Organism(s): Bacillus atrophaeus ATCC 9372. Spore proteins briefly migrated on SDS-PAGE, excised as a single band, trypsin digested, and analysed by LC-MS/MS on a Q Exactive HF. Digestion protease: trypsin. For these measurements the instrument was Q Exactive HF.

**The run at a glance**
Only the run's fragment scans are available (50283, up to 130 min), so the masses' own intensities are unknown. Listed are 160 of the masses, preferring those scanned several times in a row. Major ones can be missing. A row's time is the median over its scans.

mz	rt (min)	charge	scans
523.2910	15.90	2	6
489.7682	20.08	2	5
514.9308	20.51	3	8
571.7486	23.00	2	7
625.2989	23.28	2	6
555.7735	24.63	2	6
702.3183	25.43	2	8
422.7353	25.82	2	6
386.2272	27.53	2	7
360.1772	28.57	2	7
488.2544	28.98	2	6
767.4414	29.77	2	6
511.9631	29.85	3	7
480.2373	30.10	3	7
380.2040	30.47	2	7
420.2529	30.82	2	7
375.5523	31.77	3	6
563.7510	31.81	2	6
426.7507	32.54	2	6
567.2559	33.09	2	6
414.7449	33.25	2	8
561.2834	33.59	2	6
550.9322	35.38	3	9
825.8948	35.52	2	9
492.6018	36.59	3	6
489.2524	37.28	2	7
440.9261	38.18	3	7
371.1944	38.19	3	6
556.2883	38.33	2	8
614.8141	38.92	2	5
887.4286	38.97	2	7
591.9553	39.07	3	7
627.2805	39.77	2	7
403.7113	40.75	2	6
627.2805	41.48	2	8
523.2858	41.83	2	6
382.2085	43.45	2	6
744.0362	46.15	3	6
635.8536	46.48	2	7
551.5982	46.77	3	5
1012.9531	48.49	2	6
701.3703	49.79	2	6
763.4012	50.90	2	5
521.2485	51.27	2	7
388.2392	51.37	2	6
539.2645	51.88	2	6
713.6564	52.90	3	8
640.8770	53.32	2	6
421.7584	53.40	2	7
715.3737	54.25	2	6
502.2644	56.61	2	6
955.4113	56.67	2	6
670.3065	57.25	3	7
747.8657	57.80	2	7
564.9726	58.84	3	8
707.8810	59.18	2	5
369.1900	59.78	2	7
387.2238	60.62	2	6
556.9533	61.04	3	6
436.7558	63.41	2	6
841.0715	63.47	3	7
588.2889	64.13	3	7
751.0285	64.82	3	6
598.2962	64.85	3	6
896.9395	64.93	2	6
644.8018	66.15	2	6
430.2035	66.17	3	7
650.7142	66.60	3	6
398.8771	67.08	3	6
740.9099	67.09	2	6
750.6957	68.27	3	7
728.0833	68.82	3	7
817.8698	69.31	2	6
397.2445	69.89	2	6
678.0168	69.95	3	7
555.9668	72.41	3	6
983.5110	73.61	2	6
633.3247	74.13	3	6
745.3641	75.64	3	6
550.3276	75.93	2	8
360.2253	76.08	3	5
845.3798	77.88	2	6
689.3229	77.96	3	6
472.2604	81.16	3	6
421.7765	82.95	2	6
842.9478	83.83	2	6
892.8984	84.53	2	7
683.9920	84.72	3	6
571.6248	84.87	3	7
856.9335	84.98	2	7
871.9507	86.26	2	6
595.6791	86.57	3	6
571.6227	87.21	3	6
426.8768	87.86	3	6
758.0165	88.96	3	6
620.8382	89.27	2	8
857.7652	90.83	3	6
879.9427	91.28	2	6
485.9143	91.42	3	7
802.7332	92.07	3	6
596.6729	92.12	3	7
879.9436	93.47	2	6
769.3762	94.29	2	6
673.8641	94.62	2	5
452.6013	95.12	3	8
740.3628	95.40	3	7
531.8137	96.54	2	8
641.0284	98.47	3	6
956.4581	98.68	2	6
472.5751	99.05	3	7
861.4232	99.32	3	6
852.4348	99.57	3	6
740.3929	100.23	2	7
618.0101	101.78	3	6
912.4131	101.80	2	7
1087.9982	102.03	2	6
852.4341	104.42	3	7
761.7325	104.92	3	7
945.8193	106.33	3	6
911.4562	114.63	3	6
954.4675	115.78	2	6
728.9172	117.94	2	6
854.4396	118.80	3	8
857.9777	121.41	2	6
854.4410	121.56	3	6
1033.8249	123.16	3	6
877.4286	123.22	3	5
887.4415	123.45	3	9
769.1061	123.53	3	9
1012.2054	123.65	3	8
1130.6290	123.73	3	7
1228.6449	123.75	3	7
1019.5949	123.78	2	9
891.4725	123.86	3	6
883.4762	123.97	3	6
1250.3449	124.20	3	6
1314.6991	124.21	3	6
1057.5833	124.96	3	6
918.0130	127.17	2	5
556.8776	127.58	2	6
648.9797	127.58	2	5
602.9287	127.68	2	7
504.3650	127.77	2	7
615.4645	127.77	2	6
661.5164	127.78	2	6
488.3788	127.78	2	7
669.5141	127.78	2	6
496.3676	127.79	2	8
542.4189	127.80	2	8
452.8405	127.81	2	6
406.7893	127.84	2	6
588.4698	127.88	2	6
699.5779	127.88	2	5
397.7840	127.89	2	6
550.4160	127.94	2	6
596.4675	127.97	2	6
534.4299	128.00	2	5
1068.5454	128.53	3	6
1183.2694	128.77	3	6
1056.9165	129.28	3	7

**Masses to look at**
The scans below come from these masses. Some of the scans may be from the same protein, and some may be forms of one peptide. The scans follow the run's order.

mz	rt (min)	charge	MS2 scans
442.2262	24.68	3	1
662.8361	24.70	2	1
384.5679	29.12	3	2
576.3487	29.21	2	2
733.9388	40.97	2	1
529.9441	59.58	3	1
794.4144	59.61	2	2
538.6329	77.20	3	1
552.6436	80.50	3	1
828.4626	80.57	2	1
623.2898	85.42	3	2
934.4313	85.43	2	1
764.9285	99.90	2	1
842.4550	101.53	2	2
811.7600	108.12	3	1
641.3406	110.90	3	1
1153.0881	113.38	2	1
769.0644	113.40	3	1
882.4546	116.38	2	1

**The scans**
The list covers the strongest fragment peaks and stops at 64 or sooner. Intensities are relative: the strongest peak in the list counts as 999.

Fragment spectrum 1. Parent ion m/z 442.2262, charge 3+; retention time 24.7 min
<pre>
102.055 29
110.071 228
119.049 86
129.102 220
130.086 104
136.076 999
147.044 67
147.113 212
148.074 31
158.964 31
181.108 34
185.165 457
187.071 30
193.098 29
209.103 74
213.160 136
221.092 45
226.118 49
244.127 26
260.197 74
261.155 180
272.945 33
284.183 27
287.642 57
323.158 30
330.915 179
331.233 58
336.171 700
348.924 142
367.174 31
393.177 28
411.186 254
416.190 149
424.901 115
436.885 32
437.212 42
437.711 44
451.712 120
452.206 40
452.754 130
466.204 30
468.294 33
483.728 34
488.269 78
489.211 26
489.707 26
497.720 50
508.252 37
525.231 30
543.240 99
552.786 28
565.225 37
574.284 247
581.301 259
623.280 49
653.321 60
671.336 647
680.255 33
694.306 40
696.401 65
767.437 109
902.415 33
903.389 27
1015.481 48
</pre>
Top hit: YGEAHAEVHAIK
ID confidence: 99%
Fragment ions: imm. Y = 136.076, y11++ = 581.301, imm. H = 110.071, y1-H2O = 129.102, y1 = 147.113, y8++ = 452.754, y7 = 767.437, y1-NH3 = 130.086, y9++ = 488.269, y2 = 260.197, y6 = 696.401, y3 = 331.233, b9++ = 497.720, b2 = 221.092, internal-HAEV = 437.212, y4 = 468.294, a2 = 193.098, imm. E = 102.055, y10++ = 552.786, y5++ = 284.183

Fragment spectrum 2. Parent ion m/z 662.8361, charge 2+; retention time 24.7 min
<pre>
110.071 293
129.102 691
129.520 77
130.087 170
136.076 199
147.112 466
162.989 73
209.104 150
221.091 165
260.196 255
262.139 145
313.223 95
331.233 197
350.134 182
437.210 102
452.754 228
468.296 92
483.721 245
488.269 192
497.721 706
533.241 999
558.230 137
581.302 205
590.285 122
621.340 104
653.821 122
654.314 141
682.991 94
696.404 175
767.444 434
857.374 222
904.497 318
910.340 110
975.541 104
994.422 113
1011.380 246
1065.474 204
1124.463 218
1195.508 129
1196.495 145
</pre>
The same neutral mass as scan 1, in a different charge state and at about the same time. The peaks in common include that scan's y2, y3, y4, y6, y7, y8++, y9++ and y11++.
Top hit: YGEAHAEVHAIK
ID confidence: 99%
Fragment ions: b10++ = 533.241, b9++ = 497.721, y1-H2O = 129.102, y1 = 147.112, y7 = 767.444, y8 = 904.497, imm. H = 110.071, y2 = 260.196, y8++ = 452.754, b8 = 857.374, y11++ = 581.302, b10 = 1065.474, imm. Y = 136.076, y3 = 331.233, y9++ = 488.269, b3 = 350.134, y6 = 696.404, y1-NH3 = 130.087, b2 = 221.091, internal-AH = 209.104, parent-NH3++ = 654.314, b5 = 558.230, y9 = 975.541, internal-HAEV = 437.210, y3-H2O = 313.223, y4 = 468.296

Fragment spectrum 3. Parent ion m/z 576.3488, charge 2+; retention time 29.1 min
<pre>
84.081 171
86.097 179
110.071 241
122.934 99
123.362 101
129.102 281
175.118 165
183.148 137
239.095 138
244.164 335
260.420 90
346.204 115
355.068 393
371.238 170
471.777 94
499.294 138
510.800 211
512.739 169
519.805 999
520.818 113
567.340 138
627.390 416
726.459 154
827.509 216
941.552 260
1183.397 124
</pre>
Top hit: LPNTVKQPVR
ID confidence: 99%
Fragment ions: y9++ = 519.805, y5 = 627.390, y8 = 941.552, y7 = 827.509, y9-H2O++ = 510.800, imm. L/I = 86.097, imm. K-NH3 = 84.081, y3 = 371.238, y1 = 175.118, y6 = 726.459, parent-H2O++ = 567.340, y4 = 499.294, a2 = 183.148

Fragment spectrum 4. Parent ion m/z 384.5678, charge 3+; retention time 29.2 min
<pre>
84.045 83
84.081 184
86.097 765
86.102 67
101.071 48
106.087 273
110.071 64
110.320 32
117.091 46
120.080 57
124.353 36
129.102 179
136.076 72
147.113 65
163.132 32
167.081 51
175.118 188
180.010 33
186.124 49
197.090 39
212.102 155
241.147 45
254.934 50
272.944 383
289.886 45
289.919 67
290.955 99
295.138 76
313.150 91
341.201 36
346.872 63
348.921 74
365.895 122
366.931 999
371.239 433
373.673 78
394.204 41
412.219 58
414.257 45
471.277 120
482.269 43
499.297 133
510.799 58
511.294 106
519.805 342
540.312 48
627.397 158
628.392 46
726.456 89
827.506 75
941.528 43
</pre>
Same neutral mass as scan 3, at another charge and at about the same time. Recurring here: scan 3's y1, y3, y4, y5, y6, y7 and y9++.
Top hit: LPNTVKQPVR
ID confidence: 99%
Fragment ions: imm. L/I = 86.097, y3 = 371.239, y9++ = 519.805, y1 = 175.118, imm. K-NH3 = 84.081, y5 = 627.397, y4 = 499.297, y8++ = 471.277, y9-NH3++ = 511.294, internal-PNT = 313.150, y6 = 726.456, imm. Q-NH3 = 84.045, internal-PNT-H2O = 295.138, y7 = 827.506, y9+++ = 346.872, y9-H2O++ = 510.799, internal-PNTV = 412.219, y3++ = 186.124, imm. Q = 101.071, internal-PNTVK = 540.312, y7++ = 414.257, y4-NH3 = 482.269

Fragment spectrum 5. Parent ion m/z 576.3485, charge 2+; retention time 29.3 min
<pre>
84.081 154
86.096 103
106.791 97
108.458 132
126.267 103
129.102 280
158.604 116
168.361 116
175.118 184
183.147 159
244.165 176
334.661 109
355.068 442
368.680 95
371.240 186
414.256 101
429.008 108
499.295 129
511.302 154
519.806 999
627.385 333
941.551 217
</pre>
Same precursor as scan 3 and at about the same time. Shared peaks include that scan's y1, y3, y4, y5, y8 and y9++.
Top hit: LPNTVKQPVR
ID confidence: 99%
Fragment ions: y9++ = 519.806, y5 = 627.385, y8 = 941.551, y3 = 371.240, y1 = 175.118, a2 = 183.147, imm. K-NH3 = 84.081, y4 = 499.295, imm. L/I = 86.096, y7++ = 414.256

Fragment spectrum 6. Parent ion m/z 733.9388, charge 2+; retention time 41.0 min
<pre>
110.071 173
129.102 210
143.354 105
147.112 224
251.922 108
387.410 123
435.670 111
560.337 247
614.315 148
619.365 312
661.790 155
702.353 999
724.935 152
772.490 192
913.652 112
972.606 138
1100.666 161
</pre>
Top hit: KTHQSILVGVGTVK
ID confidence: 90%
Fragment ions: y12++ = 619.365, y6 = 560.337, y1 = 147.112, y1-H2O = 129.102, y8 = 772.490, imm. H = 110.071, y11 = 1100.666, parent-H2O++ = 724.935, y10 = 972.606

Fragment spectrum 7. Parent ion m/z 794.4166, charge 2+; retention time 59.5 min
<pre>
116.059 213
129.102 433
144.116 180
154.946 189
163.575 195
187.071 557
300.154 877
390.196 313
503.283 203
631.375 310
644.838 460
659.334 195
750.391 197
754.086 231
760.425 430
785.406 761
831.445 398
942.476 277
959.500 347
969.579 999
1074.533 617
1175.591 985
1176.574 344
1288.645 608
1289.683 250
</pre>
Top hit: EGILTDQAEKLNEK
ID confidence: 99%
Fragment ions: y10 = 1175.591, b3 = 300.154, parent-H2O++ = 785.406, y9 = 1074.533, b2 = 187.071, y11++ = 644.838, y1-H2O = 129.102, y6 = 760.425, y7 = 831.445, y8 = 959.500, y3 = 390.196, y5 = 631.375, y8-NH3 = 942.476, y4 = 503.283

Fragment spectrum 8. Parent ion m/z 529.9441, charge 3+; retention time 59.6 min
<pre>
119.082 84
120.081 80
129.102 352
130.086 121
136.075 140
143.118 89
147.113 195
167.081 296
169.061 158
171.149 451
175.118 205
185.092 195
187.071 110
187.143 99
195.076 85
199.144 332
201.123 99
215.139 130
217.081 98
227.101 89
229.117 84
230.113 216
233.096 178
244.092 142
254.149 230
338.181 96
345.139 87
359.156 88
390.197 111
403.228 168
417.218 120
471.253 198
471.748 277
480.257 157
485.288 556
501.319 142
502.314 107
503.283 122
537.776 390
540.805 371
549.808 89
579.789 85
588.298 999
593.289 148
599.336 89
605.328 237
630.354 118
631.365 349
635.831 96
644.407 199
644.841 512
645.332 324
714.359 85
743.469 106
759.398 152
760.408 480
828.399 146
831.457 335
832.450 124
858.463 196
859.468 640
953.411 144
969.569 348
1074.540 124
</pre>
Same neutral mass as scan 7, at another charge and at about the same time. Recurring here: that scan's b2, y3, y4, y5, y6, y7, y9 and y11++.
Top hit: EGILTDQAEKLNEK
ID confidence: 99%
Fragment ions: y10++ = 588.298, y11++ = 644.841, y6 = 760.408, y9++ = 537.776, y1-H2O = 129.102, y5 = 631.365, y7 = 831.457, y8-NH3++ = 471.748, y8-H2O++ = 471.253, y1 = 147.113, b2-H2O = 169.061, y8++ = 480.257, b8 = 828.399, y9 = 1074.540, y4 = 503.283, y1-NH3 = 130.086, y3 = 390.197, b2 = 187.071, y11-H2O++ = 635.831, internal-TDQ = 345.139, y10-NH3++ = 579.789

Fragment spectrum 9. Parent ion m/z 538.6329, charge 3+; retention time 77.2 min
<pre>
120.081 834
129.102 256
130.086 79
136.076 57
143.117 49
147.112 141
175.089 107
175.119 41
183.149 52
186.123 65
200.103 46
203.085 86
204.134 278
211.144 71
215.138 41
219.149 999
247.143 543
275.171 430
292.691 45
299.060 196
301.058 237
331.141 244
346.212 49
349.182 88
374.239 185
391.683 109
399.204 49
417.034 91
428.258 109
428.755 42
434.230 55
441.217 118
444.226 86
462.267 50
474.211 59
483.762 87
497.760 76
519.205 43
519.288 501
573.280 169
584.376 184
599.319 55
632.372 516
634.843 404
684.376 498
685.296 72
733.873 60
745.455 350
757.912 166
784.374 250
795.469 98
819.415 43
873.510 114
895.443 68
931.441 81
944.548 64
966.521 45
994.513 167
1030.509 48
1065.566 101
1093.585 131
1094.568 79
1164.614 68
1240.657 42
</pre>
Top hit: VFVAMRDPNPLVAGK
ID confidence: 99%
Fragment ions: a2 = 219.149, imm. F = 120.081, b2 = 247.143, y13++ = 684.376, y3 = 275.171, y12++ = 634.843, y2 = 204.134, y1-H2O = 129.102, y4 = 374.239, y6 = 584.376, y14++ = 757.912, y1 = 147.112, internal-AM-CO = 175.089, y8 = 795.469, internal-AM = 203.085, y1-NH3 = 130.086, internal-PL = 211.144, y2-H2O = 186.123, internal-AMRD = 474.211, y11++ = 599.319, internal-PL-CO = 183.149, b3 = 346.212, b9 = 1030.509, y6++ = 292.691, b7 = 819.415, b11 = 1240.657

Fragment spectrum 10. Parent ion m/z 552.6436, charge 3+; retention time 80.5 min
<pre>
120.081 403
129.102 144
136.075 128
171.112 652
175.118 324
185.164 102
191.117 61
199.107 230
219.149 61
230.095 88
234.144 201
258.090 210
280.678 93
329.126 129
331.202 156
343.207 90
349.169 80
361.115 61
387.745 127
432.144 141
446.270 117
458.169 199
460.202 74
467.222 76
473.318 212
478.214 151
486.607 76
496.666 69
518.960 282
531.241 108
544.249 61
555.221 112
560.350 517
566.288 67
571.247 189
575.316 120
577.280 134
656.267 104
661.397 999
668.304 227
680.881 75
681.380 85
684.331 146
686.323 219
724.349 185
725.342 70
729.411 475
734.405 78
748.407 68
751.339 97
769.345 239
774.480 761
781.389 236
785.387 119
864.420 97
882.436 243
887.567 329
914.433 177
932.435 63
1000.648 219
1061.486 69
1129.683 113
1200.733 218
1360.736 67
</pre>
Top hit: TPPC[Carbamidomethyl]AELIITSGIKR
ID confidence: 99%
Fragment ions: y6 = 661.397, y7 = 774.480, a2 = 171.112, y5 = 560.350, y13++ = 729.411, y8 = 887.567, y1 = 175.118, y14+++ = 518.960, b8 = 882.436, b7 = 769.345, b2 = 199.107, internal-PPC[Carbamidomethyl]AEL = 668.304, y9 = 1000.648, y11 = 1200.733, y4 = 473.318, internal-PC[Carbamidomethyl] = 258.090, internal-PC[Carbamidomethyl]AE = 458.169, y6++ = 331.202, internal-PC[Carbamidomethyl]A = 329.126, y7++ = 387.745, y10 = 1129.683, internal-PPC[Carbamidomethyl]AE = 555.221, b6 = 656.267, b7-H2O = 751.339, b8-H2O = 864.420, y5++ = 280.678, internal-PC[Carbamidomethyl]-CO = 230.095, y12++ isotope = 681.380, y13+++ = 486.607, y12++ = 680.881, internal-C[Carbamidomethyl]AE = 361.115
Likely co-fragmented peptide: EGFVRDVEFVEDSK/3 at m/z 552.60, with y2 = 234.144, y3 = 349.169, y4 = 478.214, y5 = 577.280, y6 = 724.349

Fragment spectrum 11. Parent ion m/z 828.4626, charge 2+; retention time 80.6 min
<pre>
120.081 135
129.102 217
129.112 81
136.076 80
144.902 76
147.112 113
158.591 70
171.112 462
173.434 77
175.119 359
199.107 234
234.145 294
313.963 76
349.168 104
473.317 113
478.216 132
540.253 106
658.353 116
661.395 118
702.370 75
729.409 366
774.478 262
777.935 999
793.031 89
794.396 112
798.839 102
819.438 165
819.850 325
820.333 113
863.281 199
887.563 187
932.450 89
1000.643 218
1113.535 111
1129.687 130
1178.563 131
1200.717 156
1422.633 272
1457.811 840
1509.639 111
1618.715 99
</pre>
The same neutral mass as scan 10, in a different charge state and at about the same time. Shared peaks include that scan's y4, y6, y7, y8, y9, y10, y11 and y13++.
Top hit: TPPC[Carbamidomethyl]AELIITSGIKR
ID confidence: 99%
Fragment ions: y14++ = 777.935, y13 = 1457.811, a2 = 171.112, y13++ = 729.409, y1 = 175.119, y7 = 774.478, b2 = 199.107, y9 = 1000.643, y8 = 887.563, y11 = 1200.717, y10 = 1129.687, y6 = 661.395, y4 = 473.317, imm. R = 129.112

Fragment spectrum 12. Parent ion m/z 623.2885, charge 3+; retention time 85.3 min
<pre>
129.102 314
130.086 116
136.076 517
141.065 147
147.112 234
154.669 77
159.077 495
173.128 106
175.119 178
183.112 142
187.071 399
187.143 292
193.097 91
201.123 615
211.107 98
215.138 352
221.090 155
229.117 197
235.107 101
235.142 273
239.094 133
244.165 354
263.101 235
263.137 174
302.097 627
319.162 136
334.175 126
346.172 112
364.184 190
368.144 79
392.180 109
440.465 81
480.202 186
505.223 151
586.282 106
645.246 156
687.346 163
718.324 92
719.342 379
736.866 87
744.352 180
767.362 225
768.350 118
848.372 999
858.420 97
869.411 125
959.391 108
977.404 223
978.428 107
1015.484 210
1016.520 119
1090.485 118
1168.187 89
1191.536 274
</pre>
Top hit: DADIYVTLEPC[Carbamidomethyl]SHYGK
ID confidence: 90%
Fragment ions: y7 = 848.372, b3 = 302.097, imm. Y = 136.076, a2 = 159.077, b2 = 187.071, y1-H2O = 129.102, y10 = 1191.536, y1 = 147.112, y8 = 977.404, internal-YVT = 364.184, y8-H2O++ = 480.202, internal-PC[Carbamidomethyl]SHY = 645.246, y9 = 1090.485, y1-NH3 = 130.086, internal-YVT-H2O = 346.172, internal-DIY = 392.180, y8-H2O = 959.391, y12-H2O++ = 718.324

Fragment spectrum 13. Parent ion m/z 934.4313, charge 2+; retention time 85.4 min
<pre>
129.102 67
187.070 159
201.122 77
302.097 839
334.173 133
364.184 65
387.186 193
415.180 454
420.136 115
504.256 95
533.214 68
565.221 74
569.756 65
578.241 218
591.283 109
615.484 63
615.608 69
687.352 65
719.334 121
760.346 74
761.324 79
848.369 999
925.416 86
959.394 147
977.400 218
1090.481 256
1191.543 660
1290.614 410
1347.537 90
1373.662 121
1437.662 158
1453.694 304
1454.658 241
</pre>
The same neutral mass as scan 12, at another charge and at about the same time. Shared peaks include scan 12's b2, b3, y7, y8, y9 and y10.
Top hit: DADIYVTLEPC[Carbamidomethyl]SHYGK
ID confidence: 99%
Fragment ions: y7 = 848.369, b3 = 302.097, y10 = 1191.543, b4 = 415.180, y11 = 1290.614, y12 = 1453.694, y9 = 1090.481, b5 = 578.241, y8 = 977.400, a4 = 387.186, b2 = 187.070, y8-H2O = 959.394, y5 = 591.283, y4 = 504.256, parent-H2O++ = 925.416, internal-VT = 201.122, b7-H2O = 760.346, y1-H2O = 129.102, internal-YVT = 364.184

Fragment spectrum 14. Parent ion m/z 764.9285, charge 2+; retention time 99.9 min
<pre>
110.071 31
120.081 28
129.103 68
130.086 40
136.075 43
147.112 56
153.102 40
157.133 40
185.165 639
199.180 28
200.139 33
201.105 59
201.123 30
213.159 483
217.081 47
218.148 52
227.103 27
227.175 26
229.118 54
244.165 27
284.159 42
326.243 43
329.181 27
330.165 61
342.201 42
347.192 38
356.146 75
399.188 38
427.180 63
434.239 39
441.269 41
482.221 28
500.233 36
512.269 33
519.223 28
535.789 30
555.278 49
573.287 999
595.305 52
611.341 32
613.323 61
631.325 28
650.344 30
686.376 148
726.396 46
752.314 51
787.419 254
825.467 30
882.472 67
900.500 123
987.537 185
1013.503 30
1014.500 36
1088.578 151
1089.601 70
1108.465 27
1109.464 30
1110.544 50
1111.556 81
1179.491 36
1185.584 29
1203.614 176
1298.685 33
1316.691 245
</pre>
Top hit: VILDTSLTIPEEAK
ID confidence: 99%
Fragment ions: y5 = 573.287, a2 = 185.165, b2 = 213.159, y7 = 787.419, y12 = 1316.691, y9 = 987.537, y11 = 1203.614, y10 = 1088.578, y6 = 686.376, y8 = 900.500, internal-PEE = 356.146, y1-H2O = 129.103, internal-PEEA = 427.180, y3-NH3 = 330.165, y1 = 147.112, internal-LD = 229.118, y2 = 218.148, y5-H2O = 555.278, internal-DT = 217.081, b3 = 326.243, internal-ILD = 342.201, b4 = 441.269, y1-NH3 = 130.086, y3 = 347.192, y12-H2O = 1298.685, y2-H2O = 200.139, b6-H2O = 611.341, y2-NH3 = 201.123, y12-NH3++ = 650.344, b8-H2O = 825.467, y10-H2O++ = 535.789, y11-H2O = 1185.584, internal-IL-CO = 199.180, y3-H2O = 329.181, internal-PE = 227.103, internal-IL = 227.175
Likely co-fragmented peptide: ANSGHPGMPMGAAPMAYTLWTK/3 at m/z 763.69, with y3 = 434.239, b8 = 752.314, y7 = 882.472, y8 = 1013.503, b12 = 1108.465

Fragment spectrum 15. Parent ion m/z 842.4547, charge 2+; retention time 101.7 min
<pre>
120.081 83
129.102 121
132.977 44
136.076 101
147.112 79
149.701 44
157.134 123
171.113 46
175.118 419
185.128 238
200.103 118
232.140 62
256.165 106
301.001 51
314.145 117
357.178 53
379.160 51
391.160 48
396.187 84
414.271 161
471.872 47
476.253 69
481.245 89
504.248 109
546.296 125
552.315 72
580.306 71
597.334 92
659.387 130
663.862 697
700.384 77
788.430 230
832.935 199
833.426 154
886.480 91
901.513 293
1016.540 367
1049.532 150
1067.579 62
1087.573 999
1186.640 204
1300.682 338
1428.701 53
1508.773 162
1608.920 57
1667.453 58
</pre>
Top hit: ALAQNVADIEINSLGR
ID confidence: 99%
Fragment ions: y10 = 1087.573, y1 = 175.118, y9 = 1016.540, y12 = 1300.682, y8 = 901.513, b2 = 185.128, y7 = 788.430, y11 = 1186.640, y6 = 659.387, y5 = 546.296, a2 = 157.134, internal-AQ = 200.103, internal-AQN = 314.145, b3 = 256.165, b6 = 597.334, b6-NH3 = 580.306, y2 = 232.140, internal-EIN = 357.178, internal-VA = 171.113

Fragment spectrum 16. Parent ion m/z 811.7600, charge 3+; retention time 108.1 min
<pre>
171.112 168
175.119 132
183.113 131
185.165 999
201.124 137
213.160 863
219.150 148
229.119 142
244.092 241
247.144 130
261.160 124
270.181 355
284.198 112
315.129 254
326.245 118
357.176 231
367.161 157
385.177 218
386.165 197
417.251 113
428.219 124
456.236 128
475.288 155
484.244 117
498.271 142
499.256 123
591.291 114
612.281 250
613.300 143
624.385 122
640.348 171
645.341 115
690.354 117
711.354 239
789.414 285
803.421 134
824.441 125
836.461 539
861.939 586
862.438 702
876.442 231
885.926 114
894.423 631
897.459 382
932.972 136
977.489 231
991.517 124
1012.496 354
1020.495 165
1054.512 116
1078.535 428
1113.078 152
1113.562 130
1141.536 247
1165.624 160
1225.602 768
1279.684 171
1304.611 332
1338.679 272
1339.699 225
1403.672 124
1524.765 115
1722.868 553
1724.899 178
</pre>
Top hit: VILDQAAPTWIFTTSQADAEKK
ID confidence: 99%
Fragment ions: a2 = 185.165, b2 = 213.160, y11 = 1225.602, y15++ isotope = 862.438, y15++ = 861.939, y15 = 1722.868, y10 = 1078.535, y16++ = 897.459, y7 = 789.414, y12 = 1338.679, internal-DQA = 315.129, internal-DQ = 244.092, internal-LDQ = 357.176, y9 = 977.489, y8 = 876.442, internal-DQAA = 386.165, y4 = 475.288, y11++ = 613.300, internal-PTWI = 498.271, internal-LD = 229.119, internal-LD-CO = 201.124, y17++ = 932.972, internal-IF = 261.160, b3 = 326.245, y19++ = 1054.512, y13 = 1524.765, internal-PTWIF = 645.341

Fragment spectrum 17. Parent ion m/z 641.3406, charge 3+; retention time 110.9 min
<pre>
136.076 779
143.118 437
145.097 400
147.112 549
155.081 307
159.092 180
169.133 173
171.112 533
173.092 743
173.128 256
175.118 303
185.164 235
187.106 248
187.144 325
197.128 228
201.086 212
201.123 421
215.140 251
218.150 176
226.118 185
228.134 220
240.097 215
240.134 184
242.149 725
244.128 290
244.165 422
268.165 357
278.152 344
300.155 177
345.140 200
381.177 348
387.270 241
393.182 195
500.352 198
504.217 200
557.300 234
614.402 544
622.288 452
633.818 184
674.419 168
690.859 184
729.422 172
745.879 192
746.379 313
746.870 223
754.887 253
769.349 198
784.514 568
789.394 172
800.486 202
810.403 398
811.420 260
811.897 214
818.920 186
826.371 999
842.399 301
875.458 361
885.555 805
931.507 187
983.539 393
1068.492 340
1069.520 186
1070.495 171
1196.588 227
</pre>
Top hit: ATLQQALKELGFTQDKM
ID confidence: 99%
Fragment ions: y7 = 826.371, b2 = 173.092, y5 = 622.288, a2 = 145.097, y14-NH3++ = 810.403, b9 = 983.539, y15++ = 875.458, b3-H2O = 268.165, y2 = 278.152, y9 = 1068.492, y13-NH3++ = 746.379, b2-H2O = 155.081, y13++ = 754.887, y10 = 1196.588, internal-TQD = 345.140, y4-NH3 = 504.217, y6 = 769.349, y3 = 393.182, y13-H2O++ = 745.879, y14++ = 818.920, y12++ = 690.859, internal-ELG = 300.155

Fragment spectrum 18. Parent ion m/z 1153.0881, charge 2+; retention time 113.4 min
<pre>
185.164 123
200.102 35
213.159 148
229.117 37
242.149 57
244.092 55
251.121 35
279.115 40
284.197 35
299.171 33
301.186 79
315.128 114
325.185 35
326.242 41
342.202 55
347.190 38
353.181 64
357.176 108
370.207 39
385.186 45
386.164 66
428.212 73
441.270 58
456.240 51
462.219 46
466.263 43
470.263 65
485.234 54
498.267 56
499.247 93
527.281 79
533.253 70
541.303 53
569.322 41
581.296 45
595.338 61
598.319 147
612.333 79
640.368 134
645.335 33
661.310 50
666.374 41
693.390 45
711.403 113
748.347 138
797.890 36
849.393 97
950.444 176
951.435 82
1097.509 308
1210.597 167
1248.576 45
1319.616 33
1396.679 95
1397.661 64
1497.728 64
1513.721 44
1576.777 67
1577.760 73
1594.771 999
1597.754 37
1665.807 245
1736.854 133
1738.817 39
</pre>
Compared with scan 16, the neutral mass is about 128.10 Da lighter. Shared peaks include scan 16's b2 and b3. Shifted by that mass: that scan's y4 to 347.190 (y3 here), y7 to 661.310 (y6 here), y8 to 748.347 (y7 here), y9 to 849.393 (y8 here), y10 to 950.444 (y9 here).
Top hit: VILDQAAPTWIFTTSQADAEK
ID confidence: 99%
Fragment ions: y14 = 1594.771, y10 = 1097.509, y15 = 1665.807, y9 = 950.444, y11 = 1210.597, b2 = 213.159, y7 = 748.347, b6 = 640.368, y16 = 1736.854, a2 = 185.164, internal-DQA = 315.128, b7 = 711.403, internal-LDQ = 357.176, y8 = 849.393, y12 = 1396.679, y14-NH3 = 1577.760, internal-LDQA = 428.212, y5 = 533.253, y14-H2O = 1576.777, internal-DQAA = 386.164, internal-ILDQ = 470.263, y13 = 1497.728, b4 = 441.270, internal-PTWI = 498.267, internal-DQ = 244.092, internal-ILD = 342.202, y6 = 661.310, y4 = 462.219, internal-PTW = 385.186, b7-H2O = 693.390, b3 = 326.242, b5 = 569.322, y3 = 347.190, internal-LD = 229.117, y14++ = 797.890, internal-QA = 200.102, internal-PTWIF = 645.335

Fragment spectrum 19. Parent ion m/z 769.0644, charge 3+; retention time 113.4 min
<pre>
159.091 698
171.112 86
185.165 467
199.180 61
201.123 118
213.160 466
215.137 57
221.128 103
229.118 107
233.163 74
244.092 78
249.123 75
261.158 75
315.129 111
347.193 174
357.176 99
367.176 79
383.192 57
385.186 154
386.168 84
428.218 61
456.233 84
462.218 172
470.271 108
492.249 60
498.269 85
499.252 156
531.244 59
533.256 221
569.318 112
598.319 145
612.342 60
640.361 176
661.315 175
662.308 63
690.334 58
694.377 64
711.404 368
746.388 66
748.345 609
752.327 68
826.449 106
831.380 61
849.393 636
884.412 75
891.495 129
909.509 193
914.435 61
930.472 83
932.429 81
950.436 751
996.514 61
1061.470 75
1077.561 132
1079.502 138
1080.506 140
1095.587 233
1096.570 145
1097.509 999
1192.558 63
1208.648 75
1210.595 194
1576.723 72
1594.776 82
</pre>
Same neutral mass as scan 18, at another charge and at about the same time. Recurring here: that scan's y5, y6, y7, y8, y9, y10, y11 and y14.
Top hit: VILDQAAPTWIFTTSQADAEK
ID confidence: 99%
Fragment ions: y10 = 1097.509, y9 = 950.436, imm. W = 159.091, y8 = 849.393, y7 = 748.345, a2 = 185.165, b2 = 213.160, b7 = 711.404, b10 = 1095.587, y5 = 533.256, y11 = 1210.595, b9 = 909.509, b6 = 640.361, y6 = 661.315, y3 = 347.193, y4 = 462.218, internal-PTW = 385.186, y10-H2O isotope = 1080.506, y10-H2O = 1079.502, b10-H2O = 1077.561, b9-H2O = 891.495, internal-LD-CO = 201.123, internal-DQA = 315.129, internal-LD = 229.118, internal-FT-CO = 221.128, internal-LDQ = 357.176, internal-PTWI = 498.269, internal-DQAA = 386.168, y14 = 1594.776, y9-H2O = 932.429, internal-PTW-H2O = 367.176, internal-DQ = 244.092, internal-IF = 261.158, internal-FT = 249.123, b11 = 1208.648, internal-IF-CO = 233.163, internal-PTWIFT = 746.388, b7-NH3 = 694.377, y8-H2O = 831.380, y12-NH3++ = 690.334

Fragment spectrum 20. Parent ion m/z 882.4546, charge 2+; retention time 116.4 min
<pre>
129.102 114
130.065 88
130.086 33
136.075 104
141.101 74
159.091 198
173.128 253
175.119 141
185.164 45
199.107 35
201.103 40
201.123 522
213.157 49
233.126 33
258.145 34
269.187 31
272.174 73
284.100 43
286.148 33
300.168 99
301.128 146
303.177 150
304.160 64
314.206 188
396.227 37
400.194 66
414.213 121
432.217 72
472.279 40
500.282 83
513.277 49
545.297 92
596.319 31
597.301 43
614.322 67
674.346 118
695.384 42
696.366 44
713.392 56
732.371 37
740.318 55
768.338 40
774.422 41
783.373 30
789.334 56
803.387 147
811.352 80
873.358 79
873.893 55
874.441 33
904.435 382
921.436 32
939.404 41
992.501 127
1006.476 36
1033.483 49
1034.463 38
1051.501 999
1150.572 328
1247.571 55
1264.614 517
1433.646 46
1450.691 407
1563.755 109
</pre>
Top hit: TVIWNVFTEELEQR
ID confidence: 99%
Fragment ions: y8 = 1051.501, b2 = 201.123, y10 = 1264.614, y11 = 1450.691, y7 = 904.435, y9 = 1150.572, a2 = 173.128, imm. W = 159.091, b3 = 314.206, y2 = 303.177, y6 = 803.387, internal-WN = 301.128, y1 = 175.119, y3-H2O = 414.213, y5 = 674.346, internal-IW = 300.168, y4 = 545.297, b4 = 500.282, internal-IW-CO = 272.174, y3 = 432.217, b5 = 614.322, internal-WNV = 400.194, b6 = 713.392, y10-NH3 = 1247.571, y8-H2O = 1033.483, internal-VIWN = 513.277, internal-VI = 213.157, internal-VI-CO = 185.164, b6-NH3 = 696.366, b5-NH3 = 597.301, b6-H2O = 695.384, y8-NH3 = 1034.463, y2-NH3 = 286.148, b5-H2O = 596.319

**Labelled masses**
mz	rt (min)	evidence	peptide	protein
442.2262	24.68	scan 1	YGEAHAEVHAIK	Riboflavin biosynthesis protein RibD (A0ABN3ZES1)
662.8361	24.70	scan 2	YGEAHAEVHAIK	Riboflavin biosynthesis protein RibD (A0ABN3ZES1)
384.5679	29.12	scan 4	LPNTVKQPVR	Riboflavin biosynthesis protein RibD (A0ABN3ZES1)
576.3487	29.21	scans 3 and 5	LPNTVKQPVR	Riboflavin biosynthesis protein RibD (A0ABN3ZES1)
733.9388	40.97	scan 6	KTHQSILVGVGTVK	Riboflavin biosynthesis protein RibD (A0ABN3ZES1)
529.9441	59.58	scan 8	EGILTDQAEKLNEK	Riboflavin biosynthesis protein RibD (A0ABN3ZES1)
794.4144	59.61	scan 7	EGILTDQAEKLNEK	Riboflavin biosynthesis protein RibD (A0ABN3ZES1)
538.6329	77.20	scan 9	VFVAMRDPNPLVAGK	Riboflavin biosynthesis protein RibD (A0ABN3ZES1)
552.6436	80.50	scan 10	TPPC[Carbamidomethyl]AELIITSGIKR	Riboflavin biosynthesis protein RibD (A0ABN3ZES1)
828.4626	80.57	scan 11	TPPC[Carbamidomethyl]AELIITSGIKR	Riboflavin biosynthesis protein RibD (A0ABN3ZES1)
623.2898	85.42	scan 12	DADIYVTLEPC[Carbamidomethyl]SHYGK	Riboflavin biosynthesis protein RibD (A0ABN3ZES1)
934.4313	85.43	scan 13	DADIYVTLEPC[Carbamidomethyl]SHYGK	Riboflavin biosynthesis protein RibD (A0ABN3ZES1)
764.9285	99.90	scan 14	VILDTSLTIPEEAK	Riboflavin biosynthesis protein RibD (A0ABN3ZES1)
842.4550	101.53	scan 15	ALAQNVADIEINSLGR	Positive regulator of sigma-B activity (A0ABN3Z8H6)
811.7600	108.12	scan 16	VILDQAAPTWIFTTSQADAEKK	Riboflavin biosynthesis protein RibD (A0ABN3ZES1)
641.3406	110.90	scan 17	ATLQQALKELGFTQDKM	Positive regulator of sigma-B activity (A0ABN3Z8H6)
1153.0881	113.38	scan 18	VILDQAAPTWIFTTSQADAEK	Riboflavin biosynthesis protein RibD (A0ABN3ZES1)
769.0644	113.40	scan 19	VILDQAAPTWIFTTSQADAEK	Riboflavin biosynthesis protein RibD (A0ABN3ZES1)
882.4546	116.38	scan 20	TVIWNVFTEELEQR	Positive regulator of sigma-B activity (A0ABN3Z8H6)

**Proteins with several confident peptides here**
- Scans 1, 2, 3, 4, 5, 6, 7, 8, 9, 10, 11, 12, 13, 14, 16, 18 and 19: 10 peptides of Riboflavin biosynthesis protein RibD (BATR1942_09520, A0ABN3ZES1). These scans cover residues 45-56, 64-109, 123-136, 184-197 and 207-252 of its 363 residues.
- Scans 15, 17 and 20: 3 peptides of Positive regulator of sigma-B activity (BATR1942_04640, A0ABN3Z8H6). These scans cover residues 18-33, 100-113 and 263-279 of its 279 residues.